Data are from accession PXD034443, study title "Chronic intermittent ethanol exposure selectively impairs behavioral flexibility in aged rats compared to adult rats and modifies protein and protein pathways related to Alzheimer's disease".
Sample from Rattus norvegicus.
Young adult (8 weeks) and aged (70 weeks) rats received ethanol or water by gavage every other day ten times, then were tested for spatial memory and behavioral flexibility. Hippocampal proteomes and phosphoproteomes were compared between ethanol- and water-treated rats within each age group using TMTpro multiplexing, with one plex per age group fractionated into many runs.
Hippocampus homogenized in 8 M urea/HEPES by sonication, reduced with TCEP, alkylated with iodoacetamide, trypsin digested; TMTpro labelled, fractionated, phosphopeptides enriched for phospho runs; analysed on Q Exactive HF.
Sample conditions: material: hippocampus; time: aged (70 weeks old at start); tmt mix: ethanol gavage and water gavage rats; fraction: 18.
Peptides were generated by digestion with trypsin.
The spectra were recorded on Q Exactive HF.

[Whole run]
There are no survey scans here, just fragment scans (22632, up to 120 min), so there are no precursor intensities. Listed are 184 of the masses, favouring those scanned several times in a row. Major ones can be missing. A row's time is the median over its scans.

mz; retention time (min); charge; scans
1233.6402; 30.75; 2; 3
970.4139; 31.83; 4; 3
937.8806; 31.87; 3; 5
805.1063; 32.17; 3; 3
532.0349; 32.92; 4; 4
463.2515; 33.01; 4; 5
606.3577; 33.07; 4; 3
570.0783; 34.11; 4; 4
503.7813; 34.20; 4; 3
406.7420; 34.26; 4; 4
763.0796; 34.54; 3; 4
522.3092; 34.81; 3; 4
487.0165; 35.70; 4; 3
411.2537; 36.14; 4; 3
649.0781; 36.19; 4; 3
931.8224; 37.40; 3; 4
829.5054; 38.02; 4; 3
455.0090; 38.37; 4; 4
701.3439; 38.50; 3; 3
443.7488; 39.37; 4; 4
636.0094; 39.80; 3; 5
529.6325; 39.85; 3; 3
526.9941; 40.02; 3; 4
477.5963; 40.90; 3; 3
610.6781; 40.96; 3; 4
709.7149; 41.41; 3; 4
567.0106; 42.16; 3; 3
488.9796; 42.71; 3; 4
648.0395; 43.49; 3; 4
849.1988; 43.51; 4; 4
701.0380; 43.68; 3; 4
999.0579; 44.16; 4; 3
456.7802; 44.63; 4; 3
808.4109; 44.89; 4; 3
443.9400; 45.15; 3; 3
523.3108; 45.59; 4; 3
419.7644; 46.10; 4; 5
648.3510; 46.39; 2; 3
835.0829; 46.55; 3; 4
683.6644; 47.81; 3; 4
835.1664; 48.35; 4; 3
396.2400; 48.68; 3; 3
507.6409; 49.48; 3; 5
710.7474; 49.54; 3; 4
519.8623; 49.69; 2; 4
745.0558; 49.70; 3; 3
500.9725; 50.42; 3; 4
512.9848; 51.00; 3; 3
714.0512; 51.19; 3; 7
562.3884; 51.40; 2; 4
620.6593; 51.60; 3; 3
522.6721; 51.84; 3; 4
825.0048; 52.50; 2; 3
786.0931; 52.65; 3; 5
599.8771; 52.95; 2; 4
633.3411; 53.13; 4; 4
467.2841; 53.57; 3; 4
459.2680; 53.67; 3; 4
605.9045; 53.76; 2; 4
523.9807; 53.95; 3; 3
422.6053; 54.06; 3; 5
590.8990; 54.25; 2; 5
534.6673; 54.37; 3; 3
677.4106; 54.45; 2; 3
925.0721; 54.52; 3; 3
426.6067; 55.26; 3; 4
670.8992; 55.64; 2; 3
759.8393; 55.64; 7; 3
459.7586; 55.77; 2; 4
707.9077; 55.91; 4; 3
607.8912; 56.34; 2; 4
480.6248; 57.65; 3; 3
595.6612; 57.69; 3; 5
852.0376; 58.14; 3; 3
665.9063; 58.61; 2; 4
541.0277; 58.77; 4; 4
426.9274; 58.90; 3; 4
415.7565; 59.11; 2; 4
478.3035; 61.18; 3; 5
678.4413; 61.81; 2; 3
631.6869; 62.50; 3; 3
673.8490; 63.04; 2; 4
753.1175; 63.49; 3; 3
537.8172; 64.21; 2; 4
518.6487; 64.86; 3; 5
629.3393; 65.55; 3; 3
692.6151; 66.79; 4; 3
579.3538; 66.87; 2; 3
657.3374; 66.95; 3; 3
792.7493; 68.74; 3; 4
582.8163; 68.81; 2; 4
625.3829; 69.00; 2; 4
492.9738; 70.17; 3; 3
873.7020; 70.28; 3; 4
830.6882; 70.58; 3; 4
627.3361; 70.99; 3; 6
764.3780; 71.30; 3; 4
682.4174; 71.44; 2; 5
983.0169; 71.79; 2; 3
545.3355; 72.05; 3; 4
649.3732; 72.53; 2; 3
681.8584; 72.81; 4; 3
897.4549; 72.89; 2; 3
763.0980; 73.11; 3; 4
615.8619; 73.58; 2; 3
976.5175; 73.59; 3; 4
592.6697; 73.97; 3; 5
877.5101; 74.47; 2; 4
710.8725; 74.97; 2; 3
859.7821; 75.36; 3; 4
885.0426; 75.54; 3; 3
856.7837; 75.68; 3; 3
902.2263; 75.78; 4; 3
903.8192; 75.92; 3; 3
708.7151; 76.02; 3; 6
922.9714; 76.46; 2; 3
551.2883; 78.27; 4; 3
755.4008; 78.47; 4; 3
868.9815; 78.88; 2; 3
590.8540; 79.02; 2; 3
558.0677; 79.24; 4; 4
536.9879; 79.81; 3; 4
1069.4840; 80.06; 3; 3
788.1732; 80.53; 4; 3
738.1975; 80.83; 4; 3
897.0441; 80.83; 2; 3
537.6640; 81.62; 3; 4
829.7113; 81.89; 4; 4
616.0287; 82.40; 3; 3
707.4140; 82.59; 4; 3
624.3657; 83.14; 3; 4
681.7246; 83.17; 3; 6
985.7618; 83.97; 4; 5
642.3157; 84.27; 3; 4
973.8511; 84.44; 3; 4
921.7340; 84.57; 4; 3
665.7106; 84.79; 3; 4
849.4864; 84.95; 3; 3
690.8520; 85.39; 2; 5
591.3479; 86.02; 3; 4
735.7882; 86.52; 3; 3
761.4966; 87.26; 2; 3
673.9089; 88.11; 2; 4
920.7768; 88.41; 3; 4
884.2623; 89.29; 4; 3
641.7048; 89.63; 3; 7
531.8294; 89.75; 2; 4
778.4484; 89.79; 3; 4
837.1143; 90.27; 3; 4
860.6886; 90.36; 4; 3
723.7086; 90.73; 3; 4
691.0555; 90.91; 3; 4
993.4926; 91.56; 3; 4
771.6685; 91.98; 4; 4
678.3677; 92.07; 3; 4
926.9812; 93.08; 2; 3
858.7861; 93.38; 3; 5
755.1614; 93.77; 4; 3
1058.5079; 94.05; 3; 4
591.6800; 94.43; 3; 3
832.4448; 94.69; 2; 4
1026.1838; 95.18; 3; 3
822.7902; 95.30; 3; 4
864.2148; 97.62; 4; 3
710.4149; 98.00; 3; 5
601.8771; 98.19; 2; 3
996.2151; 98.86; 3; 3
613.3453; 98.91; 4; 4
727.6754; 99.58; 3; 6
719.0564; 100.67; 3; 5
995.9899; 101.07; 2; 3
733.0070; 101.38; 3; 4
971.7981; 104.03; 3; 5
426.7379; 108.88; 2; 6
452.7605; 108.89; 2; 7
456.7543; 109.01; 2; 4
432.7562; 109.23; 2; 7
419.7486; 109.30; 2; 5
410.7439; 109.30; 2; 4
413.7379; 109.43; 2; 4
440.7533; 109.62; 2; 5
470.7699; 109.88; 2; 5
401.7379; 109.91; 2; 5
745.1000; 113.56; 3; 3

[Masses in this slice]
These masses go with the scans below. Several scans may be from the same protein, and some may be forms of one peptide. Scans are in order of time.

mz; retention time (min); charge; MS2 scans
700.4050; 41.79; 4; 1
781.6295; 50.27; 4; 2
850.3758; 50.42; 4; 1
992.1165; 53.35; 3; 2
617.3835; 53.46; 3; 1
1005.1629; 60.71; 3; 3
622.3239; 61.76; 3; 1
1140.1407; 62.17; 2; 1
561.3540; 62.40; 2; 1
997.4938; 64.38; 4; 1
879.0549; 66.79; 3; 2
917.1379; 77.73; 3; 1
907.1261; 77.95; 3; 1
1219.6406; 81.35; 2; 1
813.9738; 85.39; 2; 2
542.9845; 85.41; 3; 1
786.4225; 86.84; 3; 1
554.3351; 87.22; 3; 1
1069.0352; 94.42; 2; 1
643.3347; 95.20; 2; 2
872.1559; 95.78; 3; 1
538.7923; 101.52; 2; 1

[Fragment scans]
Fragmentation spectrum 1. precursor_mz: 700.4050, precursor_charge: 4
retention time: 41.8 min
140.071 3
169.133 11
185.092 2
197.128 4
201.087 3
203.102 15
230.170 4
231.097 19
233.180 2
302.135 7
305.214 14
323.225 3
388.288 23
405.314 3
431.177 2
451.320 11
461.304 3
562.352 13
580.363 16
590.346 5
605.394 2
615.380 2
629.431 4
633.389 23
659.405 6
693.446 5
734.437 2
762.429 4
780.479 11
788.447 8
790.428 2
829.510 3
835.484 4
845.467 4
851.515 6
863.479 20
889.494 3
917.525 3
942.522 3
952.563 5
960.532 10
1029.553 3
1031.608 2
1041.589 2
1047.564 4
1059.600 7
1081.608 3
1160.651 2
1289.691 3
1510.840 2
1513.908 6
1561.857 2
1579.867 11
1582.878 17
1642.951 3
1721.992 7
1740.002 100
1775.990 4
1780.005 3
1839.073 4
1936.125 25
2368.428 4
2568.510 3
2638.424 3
Annotated peaks: 451.32 [y(1) +K(+304.21)], 580.36 [y(2) +E], 693.45 [y(3) +I], 780.48 [y(4) +S], 851.52 [y(5) +A], 952.56 [y(6) +T], 1081.61 [y(7) +E], 1513.91 [y(8) +K(+304.21)], 1642.95 [y(9) +E], 1740.00 [y(10) +P], 1839.07 [y(11) +V], 1936.13 [y(12) +P], 2368.43 [y(13) +K(+304.21)], 2568.51 [y(15) +AE], 231.10 [b(2) +TE], 302.14 [b(3) +A], 431.18 [b(4) +E], 863.48 [b(5) +K(+304.21)], 960.53 [b(6) +P], 1059.60 [b(7) +V], 562.35 [y(2)-H2O], 1721.99 [y(10)-H2O], 845.47 [b(5)-H2O], 942.52 [b(6)-H2O], 1041.59 [b(7)-H2O], 203.10 [a(2)], 835.48 [a(5)], 1031.61 [a(7)], 169.13 [int. PV-CO], 197.13 [int. PV], 201.09 [int. EA], 615.38 [int. AEK(+304.21)-H2O], 629.43 [int. K(+304.21)PV], 633.39 [int. AEK(+304.21)], 659.41 [int. EK(+304.21)P], 734.44 [int. K(+304.21)ETA], 762.43 [int. EAEK(+304.21)], 788.45 [int. PEK(+304.21)E], 889.49 [int. PEK(+304.21)ET], 305.21 [cleaved tag]
Top candidate: TEAEK(+304.21)PVPEK(+304.21)ETASIEK(+304.21)
Certainty: almost certain

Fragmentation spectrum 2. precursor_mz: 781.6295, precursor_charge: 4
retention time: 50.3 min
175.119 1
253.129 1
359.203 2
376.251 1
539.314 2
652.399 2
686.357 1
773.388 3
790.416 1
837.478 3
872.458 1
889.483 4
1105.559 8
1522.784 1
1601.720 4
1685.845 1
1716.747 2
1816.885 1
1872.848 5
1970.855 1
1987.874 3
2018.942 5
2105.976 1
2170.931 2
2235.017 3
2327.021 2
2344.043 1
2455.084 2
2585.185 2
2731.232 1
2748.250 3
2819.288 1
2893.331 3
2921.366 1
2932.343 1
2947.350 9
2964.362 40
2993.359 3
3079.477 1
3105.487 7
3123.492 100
Annotated peaks: 175.12 [y(1) +R], 359.20 [y(3) +PS], 790.42 [y(7)], 889.48 [y(8) +V], 1105.56 [y(10) +SE], 1601.72 [y(14)], 1716.75 [y(15) +D], 1872.85 [y(16) +R], 1987.87 [y(17) +D], 2344.04 [y(21)], 2585.19 [y(23) +LQ], 2748.25 [y(24) +Y], 376.25 [b(1) +(+304.21)-A], 539.31 [b(2) +Y], 652.40 [b(3) +L], 837.48 [b(5) +QG], 1522.78 [b(11)], 1685.85 [b(12) +Y], 1816.89 [b(13) +M], 2018.94 [b(15) +SD], 2105.98 [b(16) +S], 2235.02 [b(17) +E], 686.36 [y(6)-NH3], 773.39 [y(7)-NH3], 872.46 [y(8)-NH3], 1970.86 [y(17)-NH3], 2170.93 [y(19)-NH3], 2327.02 [y(21)-NH3], 2455.08 [y(22)-NH3], 2731.23 [y(24)-NH3], 2932.34 [b(24)-NH3], 3123.49 [p]
Top candidate: (+304.21)-AYLQGVAEDRDYMSDSEVSSTRPSR
Certainty: almost certain

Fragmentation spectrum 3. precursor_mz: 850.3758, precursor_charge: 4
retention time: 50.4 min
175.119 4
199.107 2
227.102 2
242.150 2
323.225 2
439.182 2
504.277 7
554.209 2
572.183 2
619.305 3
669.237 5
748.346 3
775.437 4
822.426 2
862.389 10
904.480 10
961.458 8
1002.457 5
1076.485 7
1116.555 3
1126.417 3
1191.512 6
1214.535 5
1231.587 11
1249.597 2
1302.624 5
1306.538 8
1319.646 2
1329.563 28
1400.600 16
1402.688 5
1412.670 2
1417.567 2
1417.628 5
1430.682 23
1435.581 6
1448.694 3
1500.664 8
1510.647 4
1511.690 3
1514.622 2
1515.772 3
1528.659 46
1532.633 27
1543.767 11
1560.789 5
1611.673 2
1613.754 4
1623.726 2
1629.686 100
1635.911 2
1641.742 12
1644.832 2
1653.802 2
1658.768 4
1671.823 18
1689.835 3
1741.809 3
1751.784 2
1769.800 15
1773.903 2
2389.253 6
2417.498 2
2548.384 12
Annotated peaks: 175.12 [y(1) +R], 504.28 [y(4) +TVE], 619.31 [y(5) +D], 748.35 [y(6) +E], 862.39 [y(7) +N], 961.46 [y(8) +V], 1076.49 [y(9) +D], 1191.51 [y(10) +D], 1306.54 [y(11) +D], 1435.58 [y(12) +E], 1532.63 [y(13) +P], 1629.69 [y(14) +P], 1002.46 [b(6)], 1214.54 [b(8) +PD], 1329.56 [b(9) +D], 1400.60 [b(10) +A], 1528.66 [b(11) +Q], 1641.74 [b(12) +L], 1769.80 [b(13) +Q], 1417.57 [y(12)-H2O], 1514.62 [y(13)-H2O], 1611.67 [y(14)-H2O], 775.44 [b(5)-H3PO4], 904.48 [b(6)-H3PO4], 1116.56 [b(8)-H3PO4], 1231.59 [b(9)-H3PO4], 1302.62 [b(10)-H3PO4], 1430.68 [b(11)-H3PO4], 1510.65 [b(11)-H2O], 1543.77 [b(12)-H3PO4], 1623.73 [b(12)-H2O], 1671.82 [b(13)-H3PO4], 1751.78 [b(13)-H2O], 1500.66 [a(11)], 1613.75 [a(12)], 1741.81 [a(13)], 199.11 [int. EP-CO], 227.10 [int. EP], 242.15 [int. QL], 439.18 [int. PPED], 554.21 [int. PPEDD], 572.18 [int. PEDDD], 669.24 [int. PPEDDD]
Top candidate: (+304.21)-TSRGS(+79.97)EPDDAQLQPPEDDDVNEDTVER
Certainty: about even
Runners-up: (+304.21)-TS(+79.97)RGSEPDDAQLQPPEDDDVNEDTVER (less likely); (+304.21)-T(+79.97)SRGSEPDDAQLQPPEDDDVNEDTVER (less likely)

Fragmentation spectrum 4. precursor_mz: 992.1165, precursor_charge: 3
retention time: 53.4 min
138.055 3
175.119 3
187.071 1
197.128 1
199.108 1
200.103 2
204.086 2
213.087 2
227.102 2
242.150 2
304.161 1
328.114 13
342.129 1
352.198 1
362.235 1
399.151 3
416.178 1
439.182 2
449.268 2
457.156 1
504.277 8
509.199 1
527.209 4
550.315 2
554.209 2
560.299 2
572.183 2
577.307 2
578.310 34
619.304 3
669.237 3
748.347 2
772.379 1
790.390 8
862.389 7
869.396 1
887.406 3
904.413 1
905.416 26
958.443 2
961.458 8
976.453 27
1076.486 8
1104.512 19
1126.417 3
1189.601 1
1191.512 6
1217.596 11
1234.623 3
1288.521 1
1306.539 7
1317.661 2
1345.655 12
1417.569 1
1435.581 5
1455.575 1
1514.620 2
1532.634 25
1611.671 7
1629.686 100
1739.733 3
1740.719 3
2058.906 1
Annotated peaks: 175.12 [y(1) +R], 304.16 [y(2) +E], 504.28 [y(4) +TV], 619.30 [y(5) +D], 748.35 [y(6) +E], 862.39 [y(7) +N], 961.46 [y(8) +V], 1076.49 [y(9) +D], 1191.51 [y(10) +D], 1306.54 [y(11) +D], 1435.58 [y(12) +E], 1532.63 [y(13) +P], 1629.69 [y(14) +P], 362.24 [b(1) +(+304.21)-G], 449.27 [b(2) +S], 578.31 [b(3) +E], 790.39 [b(5) +PD], 905.42 [b(6) +D], 976.45 [b(7) +A], 1104.51 [b(8) +Q], 1217.60 [b(9) +L], 1345.66 [b(10) +Q], 1288.52 [y(11)-H2O], 1417.57 [y(12)-H2O], 1514.62 [y(13)-H2O], 1611.67 [y(14)-H2O], 1739.73 [y(15)-H2O], 1740.72 [y(15)-NH3], 560.30 [b(3)-H2O], 772.38 [b(5)-H2O], 887.41 [b(6)-H2O], 958.44 [b(7)-H2O], 550.32 [a(3)], 1189.60 [a(9)], 1317.66 [a(10)], 187.07 [int. DA], 199.11 [int. EP-CO], 200.10 [int. AQ], 213.09 [int. PD], 227.10 [int. EP], 242.15 [int. QL], 328.11 [int. PDD], 342.13 [int. EPD], 399.15 [int. PDDA], 439.18 [int. PPED], 457.16 [int. EPDD], 527.21 [int. PDDAQ], 554.21 [int. PPEDD], 572.18 [int. PEDDD], 669.24 [int. PPEDDD]
Top candidate: (+304.21)-GSEPDDAQLQPPEDDDVNEDTVER
Certainty: almost certain

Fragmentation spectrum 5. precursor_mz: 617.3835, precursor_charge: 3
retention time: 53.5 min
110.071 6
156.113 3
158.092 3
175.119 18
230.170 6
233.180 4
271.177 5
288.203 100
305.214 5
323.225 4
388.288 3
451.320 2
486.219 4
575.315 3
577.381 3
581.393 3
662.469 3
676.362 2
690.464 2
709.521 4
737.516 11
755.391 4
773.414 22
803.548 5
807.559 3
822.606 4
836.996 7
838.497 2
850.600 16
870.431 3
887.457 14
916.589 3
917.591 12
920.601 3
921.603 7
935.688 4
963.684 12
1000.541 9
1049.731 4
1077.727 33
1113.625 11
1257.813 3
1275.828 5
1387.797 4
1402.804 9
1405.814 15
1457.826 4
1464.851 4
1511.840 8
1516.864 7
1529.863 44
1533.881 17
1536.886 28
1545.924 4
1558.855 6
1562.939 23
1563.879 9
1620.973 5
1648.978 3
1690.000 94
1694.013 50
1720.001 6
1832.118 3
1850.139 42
Annotated peaks: 175.12 [y(1) +R], 288.20 [y(2) +L], 575.32 [y(5) +TAD], 676.36 [y(6) +T], 773.41 [y(7) +P], 887.46 [y(8) +N], 1000.54 [y(9) +L], 1113.63 [y(10) +L], 737.52 [b(1) +(+304.21)-K(+304.21)], 850.60 [b(2) +L], 963.68 [b(3) +L], 1077.73 [b(4) +N], 1275.83 [b(6) +PT], 1562.94 [b(9) +TAD], 158.09 [y(1)-NH3], 271.18 [y(2)-NH3], 870.43 [y(8)-NH3], 1257.81 [b(6)-H2O], 1545.92 [b(9)-NH3], 709.52 [a(1)], 822.61 [a(2)], 935.69 [a(3)], 1049.73 [a(4)], 1850.14 [p], 486.22 [int. PTTAD], 305.21 [cleaved tag]
Top candidate: (+304.21)-K(+304.21)LLNPTTADLR
Certainty: almost certain

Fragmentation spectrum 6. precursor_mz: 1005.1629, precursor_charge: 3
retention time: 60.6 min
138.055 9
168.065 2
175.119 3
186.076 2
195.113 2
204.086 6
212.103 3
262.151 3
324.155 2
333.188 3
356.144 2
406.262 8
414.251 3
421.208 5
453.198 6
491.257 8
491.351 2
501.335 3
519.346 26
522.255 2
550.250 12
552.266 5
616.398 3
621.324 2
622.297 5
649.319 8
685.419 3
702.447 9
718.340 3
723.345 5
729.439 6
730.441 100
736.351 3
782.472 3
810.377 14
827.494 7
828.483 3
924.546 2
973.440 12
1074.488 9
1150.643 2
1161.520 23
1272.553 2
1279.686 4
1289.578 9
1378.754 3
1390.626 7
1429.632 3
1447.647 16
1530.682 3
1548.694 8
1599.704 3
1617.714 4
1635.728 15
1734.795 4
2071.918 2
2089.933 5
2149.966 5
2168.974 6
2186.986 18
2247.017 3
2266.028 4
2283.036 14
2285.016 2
Annotated peaks: 175.12 [y(1) +R], 262.15 [y(2) +S], 333.19 [y(3) +A], 491.26 [y(5) +GT], 622.30 [y(6) +M], 723.35 [y(7) +T], 810.38 [y(8) +S], 973.44 [y(9) +Y], 1074.49 [y(10) +T], 1161.52 [y(11) +S], 1289.58 [y(12) +Q], 1390.63 [y(13) +T], 1447.65 [y(14) +G], 1548.69 [y(15) +T], 1635.73 [y(16) +S], 1734.80 [y(17) +V], 2089.93 [y(20) +PEE], 2186.99 [y(21) +P], 406.26 [b(1) +(+304.21)-T], 519.35 [b(2) +L], 616.40 [b(3) +P], 730.44 [b(4) +N], 827.49 [b(5) +P], 924.55 [b(6) +P], 1150.64 [b(8) +PE], 1279.69 [b(9) +E], 1378.75 [b(10) +V], 1272.55 [y(12)-NH3], 1429.63 [y(14)-H2O], 1530.68 [y(15)-H2O], 1617.71 [y(16)-H2O], 2071.92 [y(20)-H2O], 2168.97 [y(21)-H2O], 2266.03 [y(22)-H2O], 501.34 [b(2)-H2O], 491.35 [a(2)], 702.45 [a(4)], 195.11 [int. PP], 212.10 [int. PN], 324.16 [int. PPE], 356.14 [int. PEE], 421.21 [int. PPPE], 453.20 [int. PPEE], 550.25 [int. PPPEE], 552.27 [int. PPEEV], 649.32 [int. PPPEEV]
Top candidate: (+304.21)-TLPNPPPEEVSTGTQSTYSTMGTASR
Certainty: almost certain

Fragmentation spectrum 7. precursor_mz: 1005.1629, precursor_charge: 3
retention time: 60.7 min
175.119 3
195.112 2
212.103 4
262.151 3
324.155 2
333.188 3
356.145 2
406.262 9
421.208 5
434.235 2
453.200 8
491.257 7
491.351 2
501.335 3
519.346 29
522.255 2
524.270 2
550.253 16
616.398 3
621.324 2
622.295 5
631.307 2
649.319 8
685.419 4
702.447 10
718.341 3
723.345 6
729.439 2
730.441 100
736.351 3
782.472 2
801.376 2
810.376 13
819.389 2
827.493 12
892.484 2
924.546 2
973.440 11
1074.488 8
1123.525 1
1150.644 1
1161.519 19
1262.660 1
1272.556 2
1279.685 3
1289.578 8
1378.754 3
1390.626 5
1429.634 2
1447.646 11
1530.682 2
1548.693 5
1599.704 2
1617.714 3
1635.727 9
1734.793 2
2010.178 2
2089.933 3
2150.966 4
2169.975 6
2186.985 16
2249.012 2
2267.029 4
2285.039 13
The same precursor as scan 6 and at about the same time. Shared peaks include scan 6's y(12), y(13), y(14), y(15), y(16), y(17), y(20) and y(21).
Annotated peaks: 175.12 [y(1) +R], 262.15 [y(2) +S], 333.19 [y(3) +A], 434.24 [y(4) +T], 491.26 [y(5) +G], 622.30 [y(6) +M], 723.35 [y(7) +T], 810.38 [y(8) +S], 973.44 [y(9) +Y], 1074.49 [y(10) +T], 1161.52 [y(11) +S], 1289.58 [y(12) +Q], 1390.63 [y(13) +T], 1447.65 [y(14) +G], 1548.69 [y(15) +T], 1635.73 [y(16) +S], 1734.79 [y(17) +V], 2089.93 [y(20) +PEE], 2186.99 [y(21) +P], 406.26 [b(1) +(+304.21)-T], 519.35 [b(2) +L], 616.40 [b(3) +P], 730.44 [b(4) +N], 827.49 [b(5) +P], 924.55 [b(6) +P], 1150.64 [b(8) +PE], 1279.69 [b(9) +E], 1378.75 [b(10) +V], 1272.56 [y(12)-NH3], 1429.63 [y(14)-H2O], 1530.68 [y(15)-H2O], 1617.71 [y(16)-H2O], 2169.98 [y(21)-NH3], 2267.03 [y(22)-NH3], 501.34 [b(2)-H2O], 1262.66 [b(9)-NH3], 491.35 [a(2)], 702.45 [a(4)], 195.11 [int. PP], 212.10 [int. PN], 324.16 [int. PPE], 356.15 [int. PEE], 421.21 [int. PPPE], 453.20 [int. PPEE], 550.25 [int. PPPEE], 649.32 [int. PPPEEV]
Top candidate: (+304.21)-TLPNPPPEEVSTGTQSTYSTMGTASR
Certainty: almost certain

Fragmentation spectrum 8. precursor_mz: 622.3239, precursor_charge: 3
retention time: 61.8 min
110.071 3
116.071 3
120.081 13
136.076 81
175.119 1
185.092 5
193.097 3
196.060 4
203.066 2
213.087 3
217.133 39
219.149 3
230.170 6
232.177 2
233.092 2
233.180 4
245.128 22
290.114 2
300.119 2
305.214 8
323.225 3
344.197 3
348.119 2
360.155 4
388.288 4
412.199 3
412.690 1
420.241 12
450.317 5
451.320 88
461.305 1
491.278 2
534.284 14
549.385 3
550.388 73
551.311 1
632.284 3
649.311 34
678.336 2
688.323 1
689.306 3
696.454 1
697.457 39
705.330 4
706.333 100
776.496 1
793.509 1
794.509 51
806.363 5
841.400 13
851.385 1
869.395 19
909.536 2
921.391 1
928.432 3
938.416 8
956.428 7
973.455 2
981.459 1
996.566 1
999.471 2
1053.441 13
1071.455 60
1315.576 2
Annotated peaks: 451.32 [y(1) +K(+304.21)], 550.39 [y(2) +V], 697.46 [y(3) +F], 794.51 [y(4) +P], 909.54 [y(5) +D], 996.57 [y(6) +S], 420.24 [b(1) +(+304.21)-D], 534.28 [b(2) +N], 649.31 [b(3) +N(+0.98)], 706.33 [b(4) +G], 869.40 [b(5) +Y], 956.43 [b(6) +S], 1071.46 [b(7) +D], 1315.58 [b(9) +PF], 776.50 [y(4)-H2O], 632.28 [b(3)-NH3], 688.32 [b(4)-H2O], 689.31 [b(4)-NH3], 851.39 [b(5)-H2O], 938.42 [b(6)-H2O], 1053.44 [b(7)-H2O], 678.34 [a(4)], 841.40 [a(5)], 928.43 [a(6)], 185.09 [int. DP-CO], 203.07 [int. SD], 213.09 [int. DP], 217.13 [int. PF-CO], 245.13 [int. PF], 300.12 [int. SDP], 344.20 [int. PFV], 360.16 [int. DPF], 120.08 [imm(F)], 136.08 [imm(Y)], 305.21 [cleaved tag]
Top candidate: (+304.21)-DNN(+0.98)GYSDPFVK(+304.21)
Certainty: almost certain

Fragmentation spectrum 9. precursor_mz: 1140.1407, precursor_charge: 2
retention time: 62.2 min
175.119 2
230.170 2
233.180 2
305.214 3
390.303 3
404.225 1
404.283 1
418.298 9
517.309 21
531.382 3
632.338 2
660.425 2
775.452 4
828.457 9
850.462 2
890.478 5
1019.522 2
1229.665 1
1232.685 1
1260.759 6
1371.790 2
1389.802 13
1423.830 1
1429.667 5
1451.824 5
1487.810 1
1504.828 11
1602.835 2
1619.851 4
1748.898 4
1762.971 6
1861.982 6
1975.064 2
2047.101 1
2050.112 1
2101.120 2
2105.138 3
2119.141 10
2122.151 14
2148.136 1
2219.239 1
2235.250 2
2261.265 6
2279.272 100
Annotated peaks: 175.12 [y(1) +R], 404.23 [y(4) +TAG], 517.31 [y(5) +L], 632.34 [y(6) +D], 828.46 [y(8) +PV], 1260.76 [y(9) +K(+304.21)], 1389.80 [y(10) +E], 1504.83 [y(11) +D], 1619.85 [y(12) +D], 1748.90 [y(13) +E], 1861.98 [y(14) +I], 418.30 [b(1) +(+304.21)-I], 531.38 [b(2) +I], 660.43 [b(3) +E], 775.45 [b(4) +D], 890.48 [b(5) +D], 1019.52 [b(6) +E], 1451.82 [b(7) +K(+304.21)], 1762.97 [b(10) +PVD], 1371.79 [y(10)-H2O], 1487.81 [y(11)-NH3], 1602.84 [y(12)-NH3], 390.30 [a(1)], 1423.83 [a(7)], 2279.27 [p], 305.21 [cleaved tag]
Top candidate: (+304.21)-IIEDDEK(+304.21)PVDLTAGR
Certainty: almost certain

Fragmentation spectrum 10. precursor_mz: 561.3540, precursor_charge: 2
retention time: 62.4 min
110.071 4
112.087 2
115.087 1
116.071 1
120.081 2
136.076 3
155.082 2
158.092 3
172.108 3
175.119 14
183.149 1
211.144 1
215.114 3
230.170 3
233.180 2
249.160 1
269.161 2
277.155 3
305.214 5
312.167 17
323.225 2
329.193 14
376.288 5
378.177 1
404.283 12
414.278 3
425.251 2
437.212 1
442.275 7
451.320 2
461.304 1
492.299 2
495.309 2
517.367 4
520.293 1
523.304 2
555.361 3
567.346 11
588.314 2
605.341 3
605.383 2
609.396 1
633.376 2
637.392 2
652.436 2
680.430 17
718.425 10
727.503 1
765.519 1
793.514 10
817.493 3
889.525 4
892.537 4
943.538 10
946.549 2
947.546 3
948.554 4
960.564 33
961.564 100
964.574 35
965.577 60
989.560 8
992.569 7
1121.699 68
Annotated peaks: 175.12 [y(1) +R], 329.19 [y(3) +PG], 442.28 [y(4) +L], 555.36 [y(5) +L], 718.43 [y(6) +Y], 404.28 [b(1) +(+304.21)-V], 567.35 [b(2) +Y], 680.43 [b(3) +L], 793.51 [b(4) +L], 158.09 [y(1)-NH3], 215.11 [y(2)-NH3], 312.17 [y(3)-NH3], 425.25 [y(4)-NH3], 376.29 [a(1)], 652.44 [a(3)], 765.52 [a(4)], 1121.70 [p], 112.09 [imm(R-NH3)], 136.08 [imm(Y)], 305.21 [cleaved tag]
Top candidate: (+304.21)-VYLLPGR
Certainty: almost certain

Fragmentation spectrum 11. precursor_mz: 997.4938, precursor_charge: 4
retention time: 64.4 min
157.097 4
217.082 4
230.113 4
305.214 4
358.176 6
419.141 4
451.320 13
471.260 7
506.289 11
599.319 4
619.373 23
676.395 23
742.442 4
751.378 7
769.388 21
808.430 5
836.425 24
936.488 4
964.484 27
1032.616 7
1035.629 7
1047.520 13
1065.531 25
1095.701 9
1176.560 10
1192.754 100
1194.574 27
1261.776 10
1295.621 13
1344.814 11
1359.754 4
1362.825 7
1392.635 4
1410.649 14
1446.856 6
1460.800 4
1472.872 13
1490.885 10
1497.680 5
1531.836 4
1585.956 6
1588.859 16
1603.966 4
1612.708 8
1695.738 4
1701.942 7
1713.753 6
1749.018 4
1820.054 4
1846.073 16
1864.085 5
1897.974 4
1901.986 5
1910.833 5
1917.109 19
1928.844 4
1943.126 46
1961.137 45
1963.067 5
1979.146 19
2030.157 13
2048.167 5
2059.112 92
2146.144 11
Annotated peaks: 451.32 [y(1) +K(+304.21)], 1095.70 [y(4) +PK(+304.21)D], 1192.75 [y(5) +P], 1359.75 [y(6) +S(+79.97)], 1460.80 [y(7) +T], 1531.84 [y(8) +A], 1588.86 [y(9) +G], 1701.94 [y(10) +L], 2059.11 [y(13) +PPY], 2146.14 [y(14) +S], 506.29 [b(3) +(+304.21)-GGS], 619.37 [b(4) +L], 676.40 [b(5) +G], 836.43 [b(6) +C(+57.02)], 964.48 [b(7) +Q], 1065.53 [b(8) +T], 1194.57 [b(9) +E], 1295.62 [b(10) +T], 1410.65 [b(11) +D], 1497.68 [b(12) +S], 1612.71 [b(13) +D], 1713.75 [b(14) +T], 1928.84 [b(16) +QS], 1261.78 [y(6)-H3PO4], 1362.83 [y(7)-H3PO4], 1490.89 [y(9)-H3PO4], 1603.97 [y(10)-H3PO4], 1864.09 [y(12)-H3PO4], 1961.14 [y(13)-H3PO4], 2048.17 [y(14)-H3PO4], 1047.52 [b(8)-H2O], 1176.56 [b(9)-H2O], 1392.64 [b(11)-H2O], 1695.74 [b(14)-H2O], 1910.83 [b(16)-H2O], 808.43 [a(6)], 936.49 [a(7)], 217.08 [int. TD], 230.11 [int. QT], 358.18 [int. PPY], 419.14 [int. TDSD], 471.26 [int. PPYL], 599.32 [int. PPYLGA], 742.44 [int. PPK(+304.21)D], 305.21 [cleaved tag]
Top candidate: (+304.21)-GGSLGC(+57.02)QTETDSDTQSPPYLGATS(+79.97)PPK(+304.21)DK(+304.21)
Certainty: almost certain

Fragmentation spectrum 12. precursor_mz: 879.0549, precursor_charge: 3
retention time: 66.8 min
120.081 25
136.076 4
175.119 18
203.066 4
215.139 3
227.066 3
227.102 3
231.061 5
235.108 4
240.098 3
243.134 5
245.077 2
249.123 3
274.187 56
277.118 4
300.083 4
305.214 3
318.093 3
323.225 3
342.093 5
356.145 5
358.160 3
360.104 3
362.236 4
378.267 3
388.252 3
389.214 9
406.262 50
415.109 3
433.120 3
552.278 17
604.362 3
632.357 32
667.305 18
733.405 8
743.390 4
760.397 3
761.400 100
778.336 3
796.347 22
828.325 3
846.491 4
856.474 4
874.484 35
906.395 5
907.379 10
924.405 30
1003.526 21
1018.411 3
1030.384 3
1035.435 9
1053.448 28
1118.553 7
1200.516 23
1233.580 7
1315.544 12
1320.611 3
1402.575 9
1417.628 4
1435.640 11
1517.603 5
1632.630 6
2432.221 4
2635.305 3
Annotated peaks: 175.12 [y(1) +R], 274.19 [y(2) +V], 389.21 [y(3) +D], 552.28 [y(4) +Y], 667.31 [y(5) +D], 796.35 [y(6) +E], 924.41 [y(7) +Q], 1053.45 [y(8) +E], 1200.52 [y(9) +F], 1315.54 [y(10) +D], 1402.58 [y(11) +S], 1517.60 [y(12) +D], 1632.63 [y(13) +D], 406.26 [b(1) +(+304.21)-T], 632.36 [b(3) +PE], 761.40 [b(4) +E], 874.48 [b(5) +L], 1003.53 [b(6) +E], 1118.55 [b(7) +D], 1233.58 [b(8) +D], 1320.61 [b(9) +S], 1435.64 [b(10) +D], 778.34 [y(6)-H2O], 906.40 [y(7)-H2O], 907.38 [y(7)-NH3], 1035.44 [y(8)-H2O], 743.39 [b(4)-H2O], 856.47 [b(5)-H2O], 1417.63 [b(10)-H2O], 378.27 [a(1)], 604.36 [a(3)], 733.41 [a(4)], 846.49 [a(5)], 203.07 [int. DS], 215.14 [int. EL-CO], 227.07 [int. ED-H2O], 227.10 [int. PE], 231.06 [int. DD], 243.13 [int. EL], 245.08 [int. ED], 249.12 [int. FE-CO], 277.12 [int. FE], 300.08 [int. DDS-H2O], 318.09 [int. DDS], 342.09 [int. EDD-H2O], 356.15 [int. PEE], 358.16 [int. LED], 360.10 [int. EDD], 433.12 [int. DDSD], 120.08 [imm(F)], 136.08 [imm(Y)], 305.21 [cleaved tag]
Top candidate: (+304.21)-TPEELEDDSDFEQEDYDVR
Certainty: almost certain

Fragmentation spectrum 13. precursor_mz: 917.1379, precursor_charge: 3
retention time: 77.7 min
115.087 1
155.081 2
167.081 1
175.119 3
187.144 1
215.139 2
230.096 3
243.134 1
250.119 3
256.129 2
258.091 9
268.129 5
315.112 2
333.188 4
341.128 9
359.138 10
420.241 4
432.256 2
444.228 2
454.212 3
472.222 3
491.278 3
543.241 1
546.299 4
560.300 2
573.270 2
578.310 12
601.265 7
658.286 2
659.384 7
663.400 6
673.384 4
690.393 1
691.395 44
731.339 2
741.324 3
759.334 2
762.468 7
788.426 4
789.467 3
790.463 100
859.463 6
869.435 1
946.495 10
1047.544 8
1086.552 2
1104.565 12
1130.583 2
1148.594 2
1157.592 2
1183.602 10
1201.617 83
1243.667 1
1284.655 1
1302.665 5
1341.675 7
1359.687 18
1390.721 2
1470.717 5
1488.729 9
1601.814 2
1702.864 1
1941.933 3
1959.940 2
Annotated peaks: 175.12 [y(1) +R], 333.19 [y(3) +GT], 432.26 [y(4) +V], 546.30 [y(5) +N], 659.38 [y(6) +L], 788.43 [y(7) +E], 859.46 [y(8) +A], 946.50 [y(9) +S], 1104.57 [y(11) +GT], 1201.62 [y(12) +P], 1302.67 [y(13) +T], 1359.69 [y(14) +G], 1488.73 [y(15) +E], 1601.81 [y(16) +L], 1959.94 [y(19) +PC(+57.02)T], 1086.55 [y(21)²⁺ +LV], 420.24 [b(1) +(+304.21)-D], 491.28 [b(2) +A], 578.31 [b(3) +S], 691.40 [b(4) +L], 790.46 [b(5) +V], 1047.54 [b(7) +PC(+57.02)], 1148.59 [b(8) +T], 1390.72 [b(10) +LE], 1702.86 [b(14)], 1183.60 [y(12)-H2O], 1284.66 [y(13)-H2O], 1341.68 [y(14)-H2O], 1470.72 [y(15)-H2O], 1941.93 [y(19)-H2O], 560.30 [b(3)-H2O], 673.38 [b(4)-H2O], 1130.58 [b(8)-H2O], 1243.67 [b(9)-H2O], 663.40 [a(4)], 762.47 [a(5)], 155.08 [int. PG], 187.14 [int. TL-CO], 215.14 [int. TL], 230.10 [int. PC(+57.02)-CO], 243.13 [int. LE], 256.13 [int. GTP], 258.09 [int. PC(+57.02)], 341.13 [int. PC(+57.02)T-H2O], 359.14 [int. PC(+57.02)T], 472.22 [int. PC(+57.02)TL], 543.24 [int. PGTSAE], 601.27 [int. PC(+57.02)TLE], 658.29 [int. PC(+57.02)TLEG]
Top candidate: (+304.21)-DASLVPC(+57.02)TLEGTPGTSAELNVGTR
Certainty: almost certain

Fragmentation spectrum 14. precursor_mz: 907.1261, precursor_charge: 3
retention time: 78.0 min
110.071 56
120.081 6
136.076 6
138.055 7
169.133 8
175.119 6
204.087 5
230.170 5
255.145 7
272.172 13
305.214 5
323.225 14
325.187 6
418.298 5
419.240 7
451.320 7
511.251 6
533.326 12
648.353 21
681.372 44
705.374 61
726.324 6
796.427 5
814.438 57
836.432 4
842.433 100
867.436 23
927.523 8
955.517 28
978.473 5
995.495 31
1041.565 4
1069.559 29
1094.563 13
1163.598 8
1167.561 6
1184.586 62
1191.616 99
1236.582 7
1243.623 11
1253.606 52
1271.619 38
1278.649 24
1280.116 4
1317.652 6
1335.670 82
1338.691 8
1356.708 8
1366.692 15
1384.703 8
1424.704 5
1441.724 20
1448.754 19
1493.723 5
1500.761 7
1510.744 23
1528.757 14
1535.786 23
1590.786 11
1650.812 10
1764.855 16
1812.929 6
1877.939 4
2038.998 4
Annotated peaks: 175.12 [y(1) +R], 272.17 [y(2) +P], 419.24 [y(3) +F], 681.37 [y(5) +VY], 867.44 [y(7) +AD], 995.50 [y(8) +Q], 1094.56 [y(9) +V], 1191.62 [y(10) +P], 1278.65 [y(11) +S], 1335.67 [y(12) +G], 1448.75 [y(13) +L], 1535.79 [y(14) +S], 1650.81 [y(15) +N(+0.98)], 1764.86 [y(16) +N], 1877.94 [y(17) +L], 418.30 [b(1) +(+304.21)-L], 533.33 [b(2) +D], 648.35 [b(3) +D], 705.37 [b(4) +G], 842.43 [b(5) +H], 955.52 [b(6) +L], 1069.56 [b(7) +N], 1184.59 [b(8) +N(+0.98)], 1271.62 [b(9) +S], 1384.70 [b(10) +L], 1441.72 [b(11) +G], 1528.76 [b(12) +S], 2039.00 [b(17)], 255.15 [y(2)-NH3], 978.47 [y(8)-NH3], 1317.65 [y(12)-H2O], 1167.56 [b(8)-NH3], 1253.61 [b(9)-H2O], 1366.69 [b(10)-H2O], 1424.70 [b(11)-NH3], 1510.74 [b(12)-H2O], 814.44 [a(5)], 927.52 [a(6)], 1041.57 [a(7)], 1243.62 [a(9)], 1356.71 [a(10)], 1500.76 [a(12)], 325.19 [int. PVQ], 511.25 [int. PVQAD], 110.07 [imm(H)], 120.08 [imm(F)], 136.08 [imm(Y)], 305.21 [cleaved tag]
Top candidate: (+304.21)-LDDGHLNN(+0.98)SLGSPVQADVYFPR
Certainty: almost certain

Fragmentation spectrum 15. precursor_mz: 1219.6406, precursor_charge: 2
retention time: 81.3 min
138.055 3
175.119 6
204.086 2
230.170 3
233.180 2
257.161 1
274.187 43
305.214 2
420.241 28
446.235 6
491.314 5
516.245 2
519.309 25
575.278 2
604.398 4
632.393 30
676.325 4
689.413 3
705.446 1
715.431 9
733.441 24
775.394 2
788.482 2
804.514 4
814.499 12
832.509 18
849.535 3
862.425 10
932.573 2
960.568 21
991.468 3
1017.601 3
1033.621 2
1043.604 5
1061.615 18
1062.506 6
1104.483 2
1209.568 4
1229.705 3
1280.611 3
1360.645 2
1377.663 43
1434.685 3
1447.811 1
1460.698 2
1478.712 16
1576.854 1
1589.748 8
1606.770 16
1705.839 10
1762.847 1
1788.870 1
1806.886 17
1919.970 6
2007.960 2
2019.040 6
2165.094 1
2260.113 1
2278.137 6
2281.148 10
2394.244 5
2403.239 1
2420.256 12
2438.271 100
Annotated peaks: 175.12 [y(1) +R], 274.19 [y(2) +V], 446.24 [y(4) +GD], 575.28 [y(5) +E], 676.33 [y(6) +T], 775.39 [y(7) +V], 862.43 [y(8) +S], 991.47 [y(9) +E], 1062.51 [y(10) +A], 1209.57 [y(11) +F], 1280.61 [y(12) +A], 1377.66 [y(13) +P], 1478.71 [y(14) +T], 1606.77 [y(15) +Q], 1705.84 [y(16) +V], 1806.89 [y(17) +T], 1919.97 [y(18) +I], 2019.04 [y(19) +V], 420.24 [b(1) +(+304.21)-D], 519.31 [b(2) +V], 632.39 [b(3) +I], 733.44 [b(4) +T], 832.51 [b(5) +V], 960.57 [b(6) +Q], 1061.62 [b(7) +T], 1229.71 [b(9) +PA], 1447.81 [b(11) +FA], 1576.85 [b(12) +E], 2165.09 [b(18)], 257.16 [y(2)-NH3], 1360.65 [y(13)-NH3], 1460.70 [y(14)-H2O], 1589.75 [y(15)-NH3], 1788.87 [y(17)-H2O], 715.43 [b(4)-H2O], 814.50 [b(5)-H2O], 1043.60 [b(7)-H2O], 491.31 [a(2)], 604.40 [a(3)], 705.45 [a(4)], 804.51 [a(5)], 932.57 [a(6)], 1033.62 [a(7)], 2438.27 [p], 516.25 [int. PAFAE], 305.21 [cleaved tag]
Top candidate: (+304.21)-DVITVQTPAFAESVTEGDVR
Certainty: almost certain

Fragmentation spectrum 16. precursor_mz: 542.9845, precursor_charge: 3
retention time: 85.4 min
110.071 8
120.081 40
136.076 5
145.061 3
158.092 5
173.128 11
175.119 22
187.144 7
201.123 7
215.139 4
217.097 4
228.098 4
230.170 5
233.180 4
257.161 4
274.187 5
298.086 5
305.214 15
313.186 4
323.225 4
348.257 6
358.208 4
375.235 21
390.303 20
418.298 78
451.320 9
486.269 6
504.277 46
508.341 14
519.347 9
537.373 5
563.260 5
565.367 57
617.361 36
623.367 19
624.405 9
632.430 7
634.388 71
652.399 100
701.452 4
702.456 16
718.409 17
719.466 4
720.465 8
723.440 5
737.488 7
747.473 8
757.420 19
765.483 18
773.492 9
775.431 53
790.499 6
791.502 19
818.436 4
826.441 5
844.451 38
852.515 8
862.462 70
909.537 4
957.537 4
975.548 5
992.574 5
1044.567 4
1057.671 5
Annotated peaks: 175.12 [y(1) +R], 274.19 [y(2) +V], 375.24 [y(3) +T], 504.28 [y(4) +E], 617.36 [y(5) +L], 718.41 [y(6) +T], 775.43 [y(7) +G], 862.46 [y(8) +S], 975.55 [y(9) +L], 418.30 [b(1) +(+304.21)-I], 565.37 [b(2) +F], 652.40 [b(3) +S], 765.48 [b(4) +L], 852.52 [b(5) +S], 909.54 [b(6) +G], 158.09 [y(1)-NH3], 257.16 [y(2)-NH3], 358.21 [y(3)-NH3], 486.27 [y(4)-H2O], 757.42 [y(7)-H2O], 844.45 [y(8)-H2O], 957.54 [y(9)-H2O], 1044.57 [y(10)-H2O], 634.39 [b(3)-H2O], 747.47 [b(4)-H2O], 992.57 [b(7)-H2O], 390.30 [a(1)], 537.37 [a(2)], 624.41 [a(3)], 737.49 [a(4)], 145.06 [int. SG], 173.13 [int. SL-CO], 187.14 [int. TL-CO], 201.12 [int. SL], 215.14 [int. TL], 120.08 [imm(F)], 305.21 [cleaved tag]
Top candidate: (+304.21)-IFSLSGTLETVR
Certainty: almost certain
Likely interfering peptide: (+304.21)-LTLSALVDGK(+304.21), 3+, precursor 542.34. Ions: 451.32 [y(1)], 508.34 [y(2)], 519.35 [b(2)], 623.37 [y(3)], 632.43 [b(3)], 719.47 [b(4)], 790.50 [b(5)]

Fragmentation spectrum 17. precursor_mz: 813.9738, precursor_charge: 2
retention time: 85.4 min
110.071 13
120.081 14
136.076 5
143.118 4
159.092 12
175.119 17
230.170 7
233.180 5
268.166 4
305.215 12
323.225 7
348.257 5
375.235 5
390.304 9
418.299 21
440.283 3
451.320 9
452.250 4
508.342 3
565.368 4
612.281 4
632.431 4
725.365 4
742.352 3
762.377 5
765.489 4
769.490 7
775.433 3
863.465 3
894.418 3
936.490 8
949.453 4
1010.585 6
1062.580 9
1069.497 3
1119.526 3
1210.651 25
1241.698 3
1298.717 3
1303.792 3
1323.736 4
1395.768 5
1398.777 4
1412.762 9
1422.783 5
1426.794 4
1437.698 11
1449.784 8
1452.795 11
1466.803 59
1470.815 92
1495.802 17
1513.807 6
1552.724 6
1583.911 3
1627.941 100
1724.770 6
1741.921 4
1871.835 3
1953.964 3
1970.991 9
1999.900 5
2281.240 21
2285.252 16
Same neutral mass as scan 16, at another charge and at about the same time. Shared peaks include that scan's b(1), b(2), b(4), y(1), y(3) and y(7).
Annotated peaks: 175.12 [y(1) +R], 375.24 [y(3) +TV], 775.43 [y(7)], 1062.58 [y(10) +SLS], 418.30 [b(1) +(+304.21)-I], 565.37 [b(2) +F], 765.49 [b(4) +SL], 1010.59 [b(7) +SGT], 390.30 [a(1)], 120.08 [imm(F)], 305.22 [cleaved tag]
Top candidate: (+304.21)-IFSLSGTLETVR
Certainty: highly likely

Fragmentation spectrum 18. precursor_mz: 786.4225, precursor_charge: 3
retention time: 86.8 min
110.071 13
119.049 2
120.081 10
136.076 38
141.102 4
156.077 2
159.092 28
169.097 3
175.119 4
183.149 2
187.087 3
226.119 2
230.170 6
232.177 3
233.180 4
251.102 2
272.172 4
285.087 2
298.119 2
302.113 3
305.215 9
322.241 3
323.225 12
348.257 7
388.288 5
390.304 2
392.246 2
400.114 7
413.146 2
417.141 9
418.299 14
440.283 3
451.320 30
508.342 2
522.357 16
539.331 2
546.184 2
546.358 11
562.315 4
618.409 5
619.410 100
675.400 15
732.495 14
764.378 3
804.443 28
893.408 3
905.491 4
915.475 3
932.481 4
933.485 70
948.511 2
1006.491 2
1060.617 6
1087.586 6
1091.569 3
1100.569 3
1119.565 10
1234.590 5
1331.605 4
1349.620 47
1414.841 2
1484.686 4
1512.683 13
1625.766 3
Annotated peaks: 451.32 [y(1) +K(+304.21)], 522.36 [y(2) +A], 619.41 [y(3) +P], 732.50 [y(4) +I], 418.30 [b(1) +(+304.21)-I], 546.36 [b(2) +Q], 675.40 [b(3) +E], 804.44 [b(4) +E], 933.49 [b(5) +E], 1119.57 [b(6) +W], 1234.59 [b(7) +D], 1349.62 [b(8) +D], 1512.68 [b(9) +Y], 1625.77 [b(10) +I], 915.48 [b(5)-H2O], 1331.61 [b(8)-H2O], 390.30 [a(1)], 905.49 [a(5)], 1091.57 [a(6)], 1484.69 [a(9)], 141.10 [int. PA-CO], 169.10 [int. PA], 302.11 [int. WD], 417.14 [int. WDD], 546.18 [int. EWDD], 136.08 [imm(Y)], 159.09 [imm(W)], 305.22 [cleaved tag]
Top candidate: (+304.21)-IQEEEWDDYIIPAK(+304.21)
Certainty: almost certain

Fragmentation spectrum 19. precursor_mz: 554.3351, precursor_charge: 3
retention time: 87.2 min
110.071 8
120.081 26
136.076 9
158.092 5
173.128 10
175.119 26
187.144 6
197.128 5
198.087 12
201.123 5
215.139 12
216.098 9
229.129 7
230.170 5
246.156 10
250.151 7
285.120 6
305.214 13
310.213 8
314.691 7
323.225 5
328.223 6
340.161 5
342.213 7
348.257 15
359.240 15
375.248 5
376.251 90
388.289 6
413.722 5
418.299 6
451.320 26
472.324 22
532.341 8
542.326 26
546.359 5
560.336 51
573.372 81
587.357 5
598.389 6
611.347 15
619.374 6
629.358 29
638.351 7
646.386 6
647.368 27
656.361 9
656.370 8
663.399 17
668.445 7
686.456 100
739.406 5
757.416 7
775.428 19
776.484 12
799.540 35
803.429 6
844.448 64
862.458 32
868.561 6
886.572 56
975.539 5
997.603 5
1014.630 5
Annotated peaks: 175.12 [y(1) +R], 246.16 [y(2) +A], 359.24 [y(3) +L], 472.32 [y(4) +L], 573.37 [y(5) +T], 686.46 [y(6) +L], 799.54 [y(7) +L], 886.57 [y(8) +S], 1014.63 [y(9) +Q], 376.25 [b(1) +(+304.21)-A], 560.34 [b(3) +PS], 647.37 [b(4) +S], 775.43 [b(5) +Q], 862.46 [b(6) +S], 975.54 [b(7) +L], 158.09 [y(1)-NH3], 229.13 [y(2)-NH3], 342.21 [y(3)-NH3], 668.45 [y(6)-H2O], 868.56 [y(8)-H2O], 997.60 [y(9)-NH3], 542.33 [b(3)-H2O], 629.36 [b(4)-H2O], 757.42 [b(5)-H2O], 844.45 [b(6)-H2O], 348.26 [a(1)], 532.34 [a(3)], 619.37 [a(4)], 173.13 [int. SL-CO], 187.14 [int. LT-CO], 197.13 [int. LT-H2O], 198.09 [int. SQ-H2O], 201.12 [int. SL], 215.14 [int. LT], 216.10 [int. SQ], 310.21 [int. LLT-H2O], 328.22 [int. LLT], 305.21 [cleaved tag]
Top candidate: (+304.21)-APSSQSLLTLLAR
Certainty: almost certain

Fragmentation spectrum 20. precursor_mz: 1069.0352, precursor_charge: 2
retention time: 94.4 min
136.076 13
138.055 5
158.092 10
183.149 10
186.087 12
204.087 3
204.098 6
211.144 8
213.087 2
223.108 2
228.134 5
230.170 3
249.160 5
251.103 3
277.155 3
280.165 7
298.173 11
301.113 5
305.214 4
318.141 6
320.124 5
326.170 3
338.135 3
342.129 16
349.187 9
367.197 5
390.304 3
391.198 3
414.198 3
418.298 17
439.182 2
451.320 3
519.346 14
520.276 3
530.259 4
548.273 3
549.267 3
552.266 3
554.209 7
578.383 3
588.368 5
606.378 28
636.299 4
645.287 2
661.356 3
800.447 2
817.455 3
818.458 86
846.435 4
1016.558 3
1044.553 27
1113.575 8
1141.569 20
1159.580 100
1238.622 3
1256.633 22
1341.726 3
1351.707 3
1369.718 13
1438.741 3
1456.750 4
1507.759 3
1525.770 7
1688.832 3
Annotated peaks: 204.10 [y(2) +AN], 318.14 [y(3) +N], 418.30 [b(1) +(+304.21)-L], 519.35 [b(2) +T], 606.38 [b(3) +S], 818.46 [b(5) +PD], 1044.55 [b(7) +PE], 1159.58 [b(8) +D], 1256.63 [b(9) +P], 1369.72 [b(10) +L], 1456.75 [b(11) +S], 186.09 [y(2)-H2O], 301.11 [y(3)-NH3], 414.20 [y(4)-NH3], 588.37 [b(3)-H2O], 800.45 [b(5)-H2O], 1141.57 [b(8)-H2O], 1238.62 [b(9)-H2O], 1351.71 [b(10)-H2O], 1438.74 [b(11)-H2O], 1525.77 [b(12)-H2O], 1688.83 [b(13)-H2O], 390.30 [a(1)], 578.38 [a(3)], 1016.56 [a(7)], 1341.73 [a(10)], 183.15 [int. PL-CO], 211.14 [int. PL], 213.09 [int. PD], 223.11 [int. SY-CO], 228.13 [int. IN], 249.16 [int. YI-CO], 251.10 [int. SY], 277.16 [int. YI], 320.12 [int. SSY-H2O], 326.17 [int. DPL], 338.14 [int. SSY], 342.13 [int. DPE], 391.20 [int. YIN], 439.18 [int. PDPE], 548.27 [int. PLSSY], 552.27 [int. PEDPL], 554.21 [int. PDPED], 661.36 [int. PLSSYI], 136.08 [imm(Y)], 305.21 [cleaved tag]
Top candidate: (+304.21)-LTSPDPEDPLSSYINAN
Certainty: almost certain

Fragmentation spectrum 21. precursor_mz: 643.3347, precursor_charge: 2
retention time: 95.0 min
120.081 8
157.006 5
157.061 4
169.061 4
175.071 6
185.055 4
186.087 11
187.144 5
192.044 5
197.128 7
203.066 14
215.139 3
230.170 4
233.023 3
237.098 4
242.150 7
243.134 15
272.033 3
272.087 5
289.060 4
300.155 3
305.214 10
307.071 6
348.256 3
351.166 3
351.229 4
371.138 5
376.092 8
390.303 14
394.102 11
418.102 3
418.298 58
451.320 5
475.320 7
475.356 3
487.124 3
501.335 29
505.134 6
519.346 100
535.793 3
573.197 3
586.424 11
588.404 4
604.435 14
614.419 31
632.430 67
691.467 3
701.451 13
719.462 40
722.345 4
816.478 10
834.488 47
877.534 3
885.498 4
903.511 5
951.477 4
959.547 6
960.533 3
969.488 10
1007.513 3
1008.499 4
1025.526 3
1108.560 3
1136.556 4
Annotated peaks: no ion series assigned
Top candidate: unidentified

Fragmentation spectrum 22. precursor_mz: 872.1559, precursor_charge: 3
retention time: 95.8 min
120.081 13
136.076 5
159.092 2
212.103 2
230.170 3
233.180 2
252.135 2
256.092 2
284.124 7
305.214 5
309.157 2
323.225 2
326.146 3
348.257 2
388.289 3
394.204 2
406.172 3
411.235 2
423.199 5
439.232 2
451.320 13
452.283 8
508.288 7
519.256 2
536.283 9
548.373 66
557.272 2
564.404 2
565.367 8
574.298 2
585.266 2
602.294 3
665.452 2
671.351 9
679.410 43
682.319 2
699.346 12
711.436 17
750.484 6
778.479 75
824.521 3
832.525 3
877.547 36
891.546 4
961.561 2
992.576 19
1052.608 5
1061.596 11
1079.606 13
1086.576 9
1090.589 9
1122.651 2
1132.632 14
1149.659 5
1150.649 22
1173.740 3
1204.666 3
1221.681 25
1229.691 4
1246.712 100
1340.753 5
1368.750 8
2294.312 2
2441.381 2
Annotated peaks: 451.32 [y(1) +K(+304.21)], 548.37 [y(2) +P], 711.44 [y(3) +Y], 824.52 [y(4) +L], 1052.61 [y(7) +GGN], 1149.66 [y(8) +P], 1246.71 [y(9) +P], 452.28 [b(1) +(+304.21)-F], 565.37 [b(2) +L], 679.41 [b(3) +N], 778.48 [b(4) +V], 877.55 [b(5) +V], 992.58 [b(6) +D], 1079.61 [b(7) +S], 1150.65 [b(8) +A], 1221.68 [b(9) +A], 1368.75 [b(10) +F], 1229.69 [y(9)-NH3], 1061.60 [b(7)-H2O], 1132.63 [b(8)-H2O], 750.48 [a(4)], 1122.65 [a(8)], 1340.75 [a(10)], 212.10 [int. PGG], 252.14 [int. PPG], 309.16 [int. PPGG], 326.15 [int. PGGN], 423.20 [int. PPGGN], 439.23 [int. PGGNL], 536.28 [int. PPGGNL], 602.29 [int. PGGNLY], 120.08 [imm(F)], 136.08 [imm(Y)], 305.21 [cleaved tag]
Top candidate: (+304.21)-FLNVVDSAAFPPGGNLYPK(+304.21)
Certainty: almost certain

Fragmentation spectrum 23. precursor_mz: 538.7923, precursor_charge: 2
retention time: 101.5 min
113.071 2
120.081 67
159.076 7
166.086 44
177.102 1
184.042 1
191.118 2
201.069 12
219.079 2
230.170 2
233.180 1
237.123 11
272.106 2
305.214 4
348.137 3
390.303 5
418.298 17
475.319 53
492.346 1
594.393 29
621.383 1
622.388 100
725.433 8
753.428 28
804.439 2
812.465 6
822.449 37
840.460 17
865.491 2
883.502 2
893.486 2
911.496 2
Annotated peaks: 166.09 [y(1) +F], 237.12 [y(2) +A], 418.30 [b(1) +(+304.21)-L], 475.32 [b(2) +G], 622.39 [b(3) +F], 753.43 [b(4) +M], 840.46 [b(5) +S], 911.50 [b(6) +A], 822.45 [b(5)-H2O], 893.49 [b(6)-H2O], 390.30 [a(1)], 594.39 [a(3)], 725.43 [a(4)], 812.47 [a(5)], 883.50 [a(6)], 159.08 [int. SA], 201.07 [int. MS-H2O], 219.08 [int. MS], 120.08 [imm(F)], 305.21 [cleaved tag]
Top candidate: (+304.21)-LGFMSAF
Certainty: almost certain

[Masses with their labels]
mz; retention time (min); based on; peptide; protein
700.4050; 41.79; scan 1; TEAEK(+304.21)PVPEK(+304.21)ETASIEK(+304.21); Pclo
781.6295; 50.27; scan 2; (+304.21)-AYLQGVAEDRDYMSDSEVSSTRPSR; Pclo
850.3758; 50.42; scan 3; (+304.21)-TSRGS(+79.97)EPDDAQLQPPEDDDVNEDTVER (site uncertain); Rell2
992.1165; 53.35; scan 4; (+304.21)-GSEPDDAQLQPPEDDDVNEDTVER; Rell2
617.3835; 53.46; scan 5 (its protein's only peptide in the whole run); (+304.21)-K(+304.21)LLNPTTADLR; Avl9 (rests on one peptide)
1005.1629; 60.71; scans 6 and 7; (+304.21)-TLPNPPPEEVSTGTQSTYSTMGTASR; Pclo
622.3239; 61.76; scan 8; (+304.21)-DNN(+0.98)GYSDPFVK(+304.21); Pclo
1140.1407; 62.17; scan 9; (+304.21)-IIEDDEK(+304.21)PVDLTAGR; Pclo
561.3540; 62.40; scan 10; (+304.21)-VYLLPGR; Pclo
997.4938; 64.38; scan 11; (+304.21)-GGSLGC(+57.02)QTETDSDTQSPPYLGATS(+79.97)PPK(+304.21)DK(+304.21); Pclo
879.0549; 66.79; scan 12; (+304.21)-TPEELEDDSDFEQEDYDVR; Ctnna2
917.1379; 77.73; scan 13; (+304.21)-DASLVPC(+57.02)TLEGTPGTSAELNVGTR; Rell2
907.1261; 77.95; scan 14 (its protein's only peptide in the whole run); (+304.21)-LDDGHLNN(+0.98)SLGSPVQADVYFPR; Lgalsl (rests on one peptide)
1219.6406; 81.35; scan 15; (+304.21)-DVITVQTPAFAESVTEGDVR; Dlst
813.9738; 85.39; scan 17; (+304.21)-IFSLSGTLETVR; Poldip2
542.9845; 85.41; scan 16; (+304.21)-IFSLSGTLETVR; Poldip2
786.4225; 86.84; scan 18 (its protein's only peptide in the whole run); (+304.21)-IQEEEWDDYIIPAK(+304.21); Arhgef28 (rests on one peptide)
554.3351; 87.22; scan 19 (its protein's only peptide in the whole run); (+304.21)-APSSQSLLTLLAR; Ulk1 (rests on one peptide)
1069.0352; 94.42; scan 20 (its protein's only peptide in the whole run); (+304.21)-LTSPDPEDPLSSYINAN; Ptpn5 (rests on one peptide)
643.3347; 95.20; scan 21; not assigned; -
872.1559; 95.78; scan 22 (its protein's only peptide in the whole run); (+304.21)-FLNVVDSAAFPPGGNLYPK(+304.21); Sdcbp (rests on one peptide)
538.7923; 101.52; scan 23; (+304.21)-LGFMSAF; Dlst

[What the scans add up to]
- Scans 1, 2, 6, 7, 8, 9, 10 and 11: 7 peptides of Protein piccolo (Pclo, Q9JKS6). These scans cover residues 1116-1132, 2867-2881, 3507-3535, 3669-3694, 3768-3792 and 4668-4685 of its 5085 residues.
- Scans 3, 4 and 13: 3 peptides of RELT-like protein 2 (Rell2, Q5FVJ4). These scans cover residues 48-74 and 243-266 of its 302 residues.
- Scans 15 and 23: 2 peptides of Dihydrolipoyllysine-residue succinyltransferase component of 2-oxoglutarate dehydrogenase complex, mitochondrial (Dlst, Q01205). These scans cover residues 70-89 and 279-285 of its 454 residues.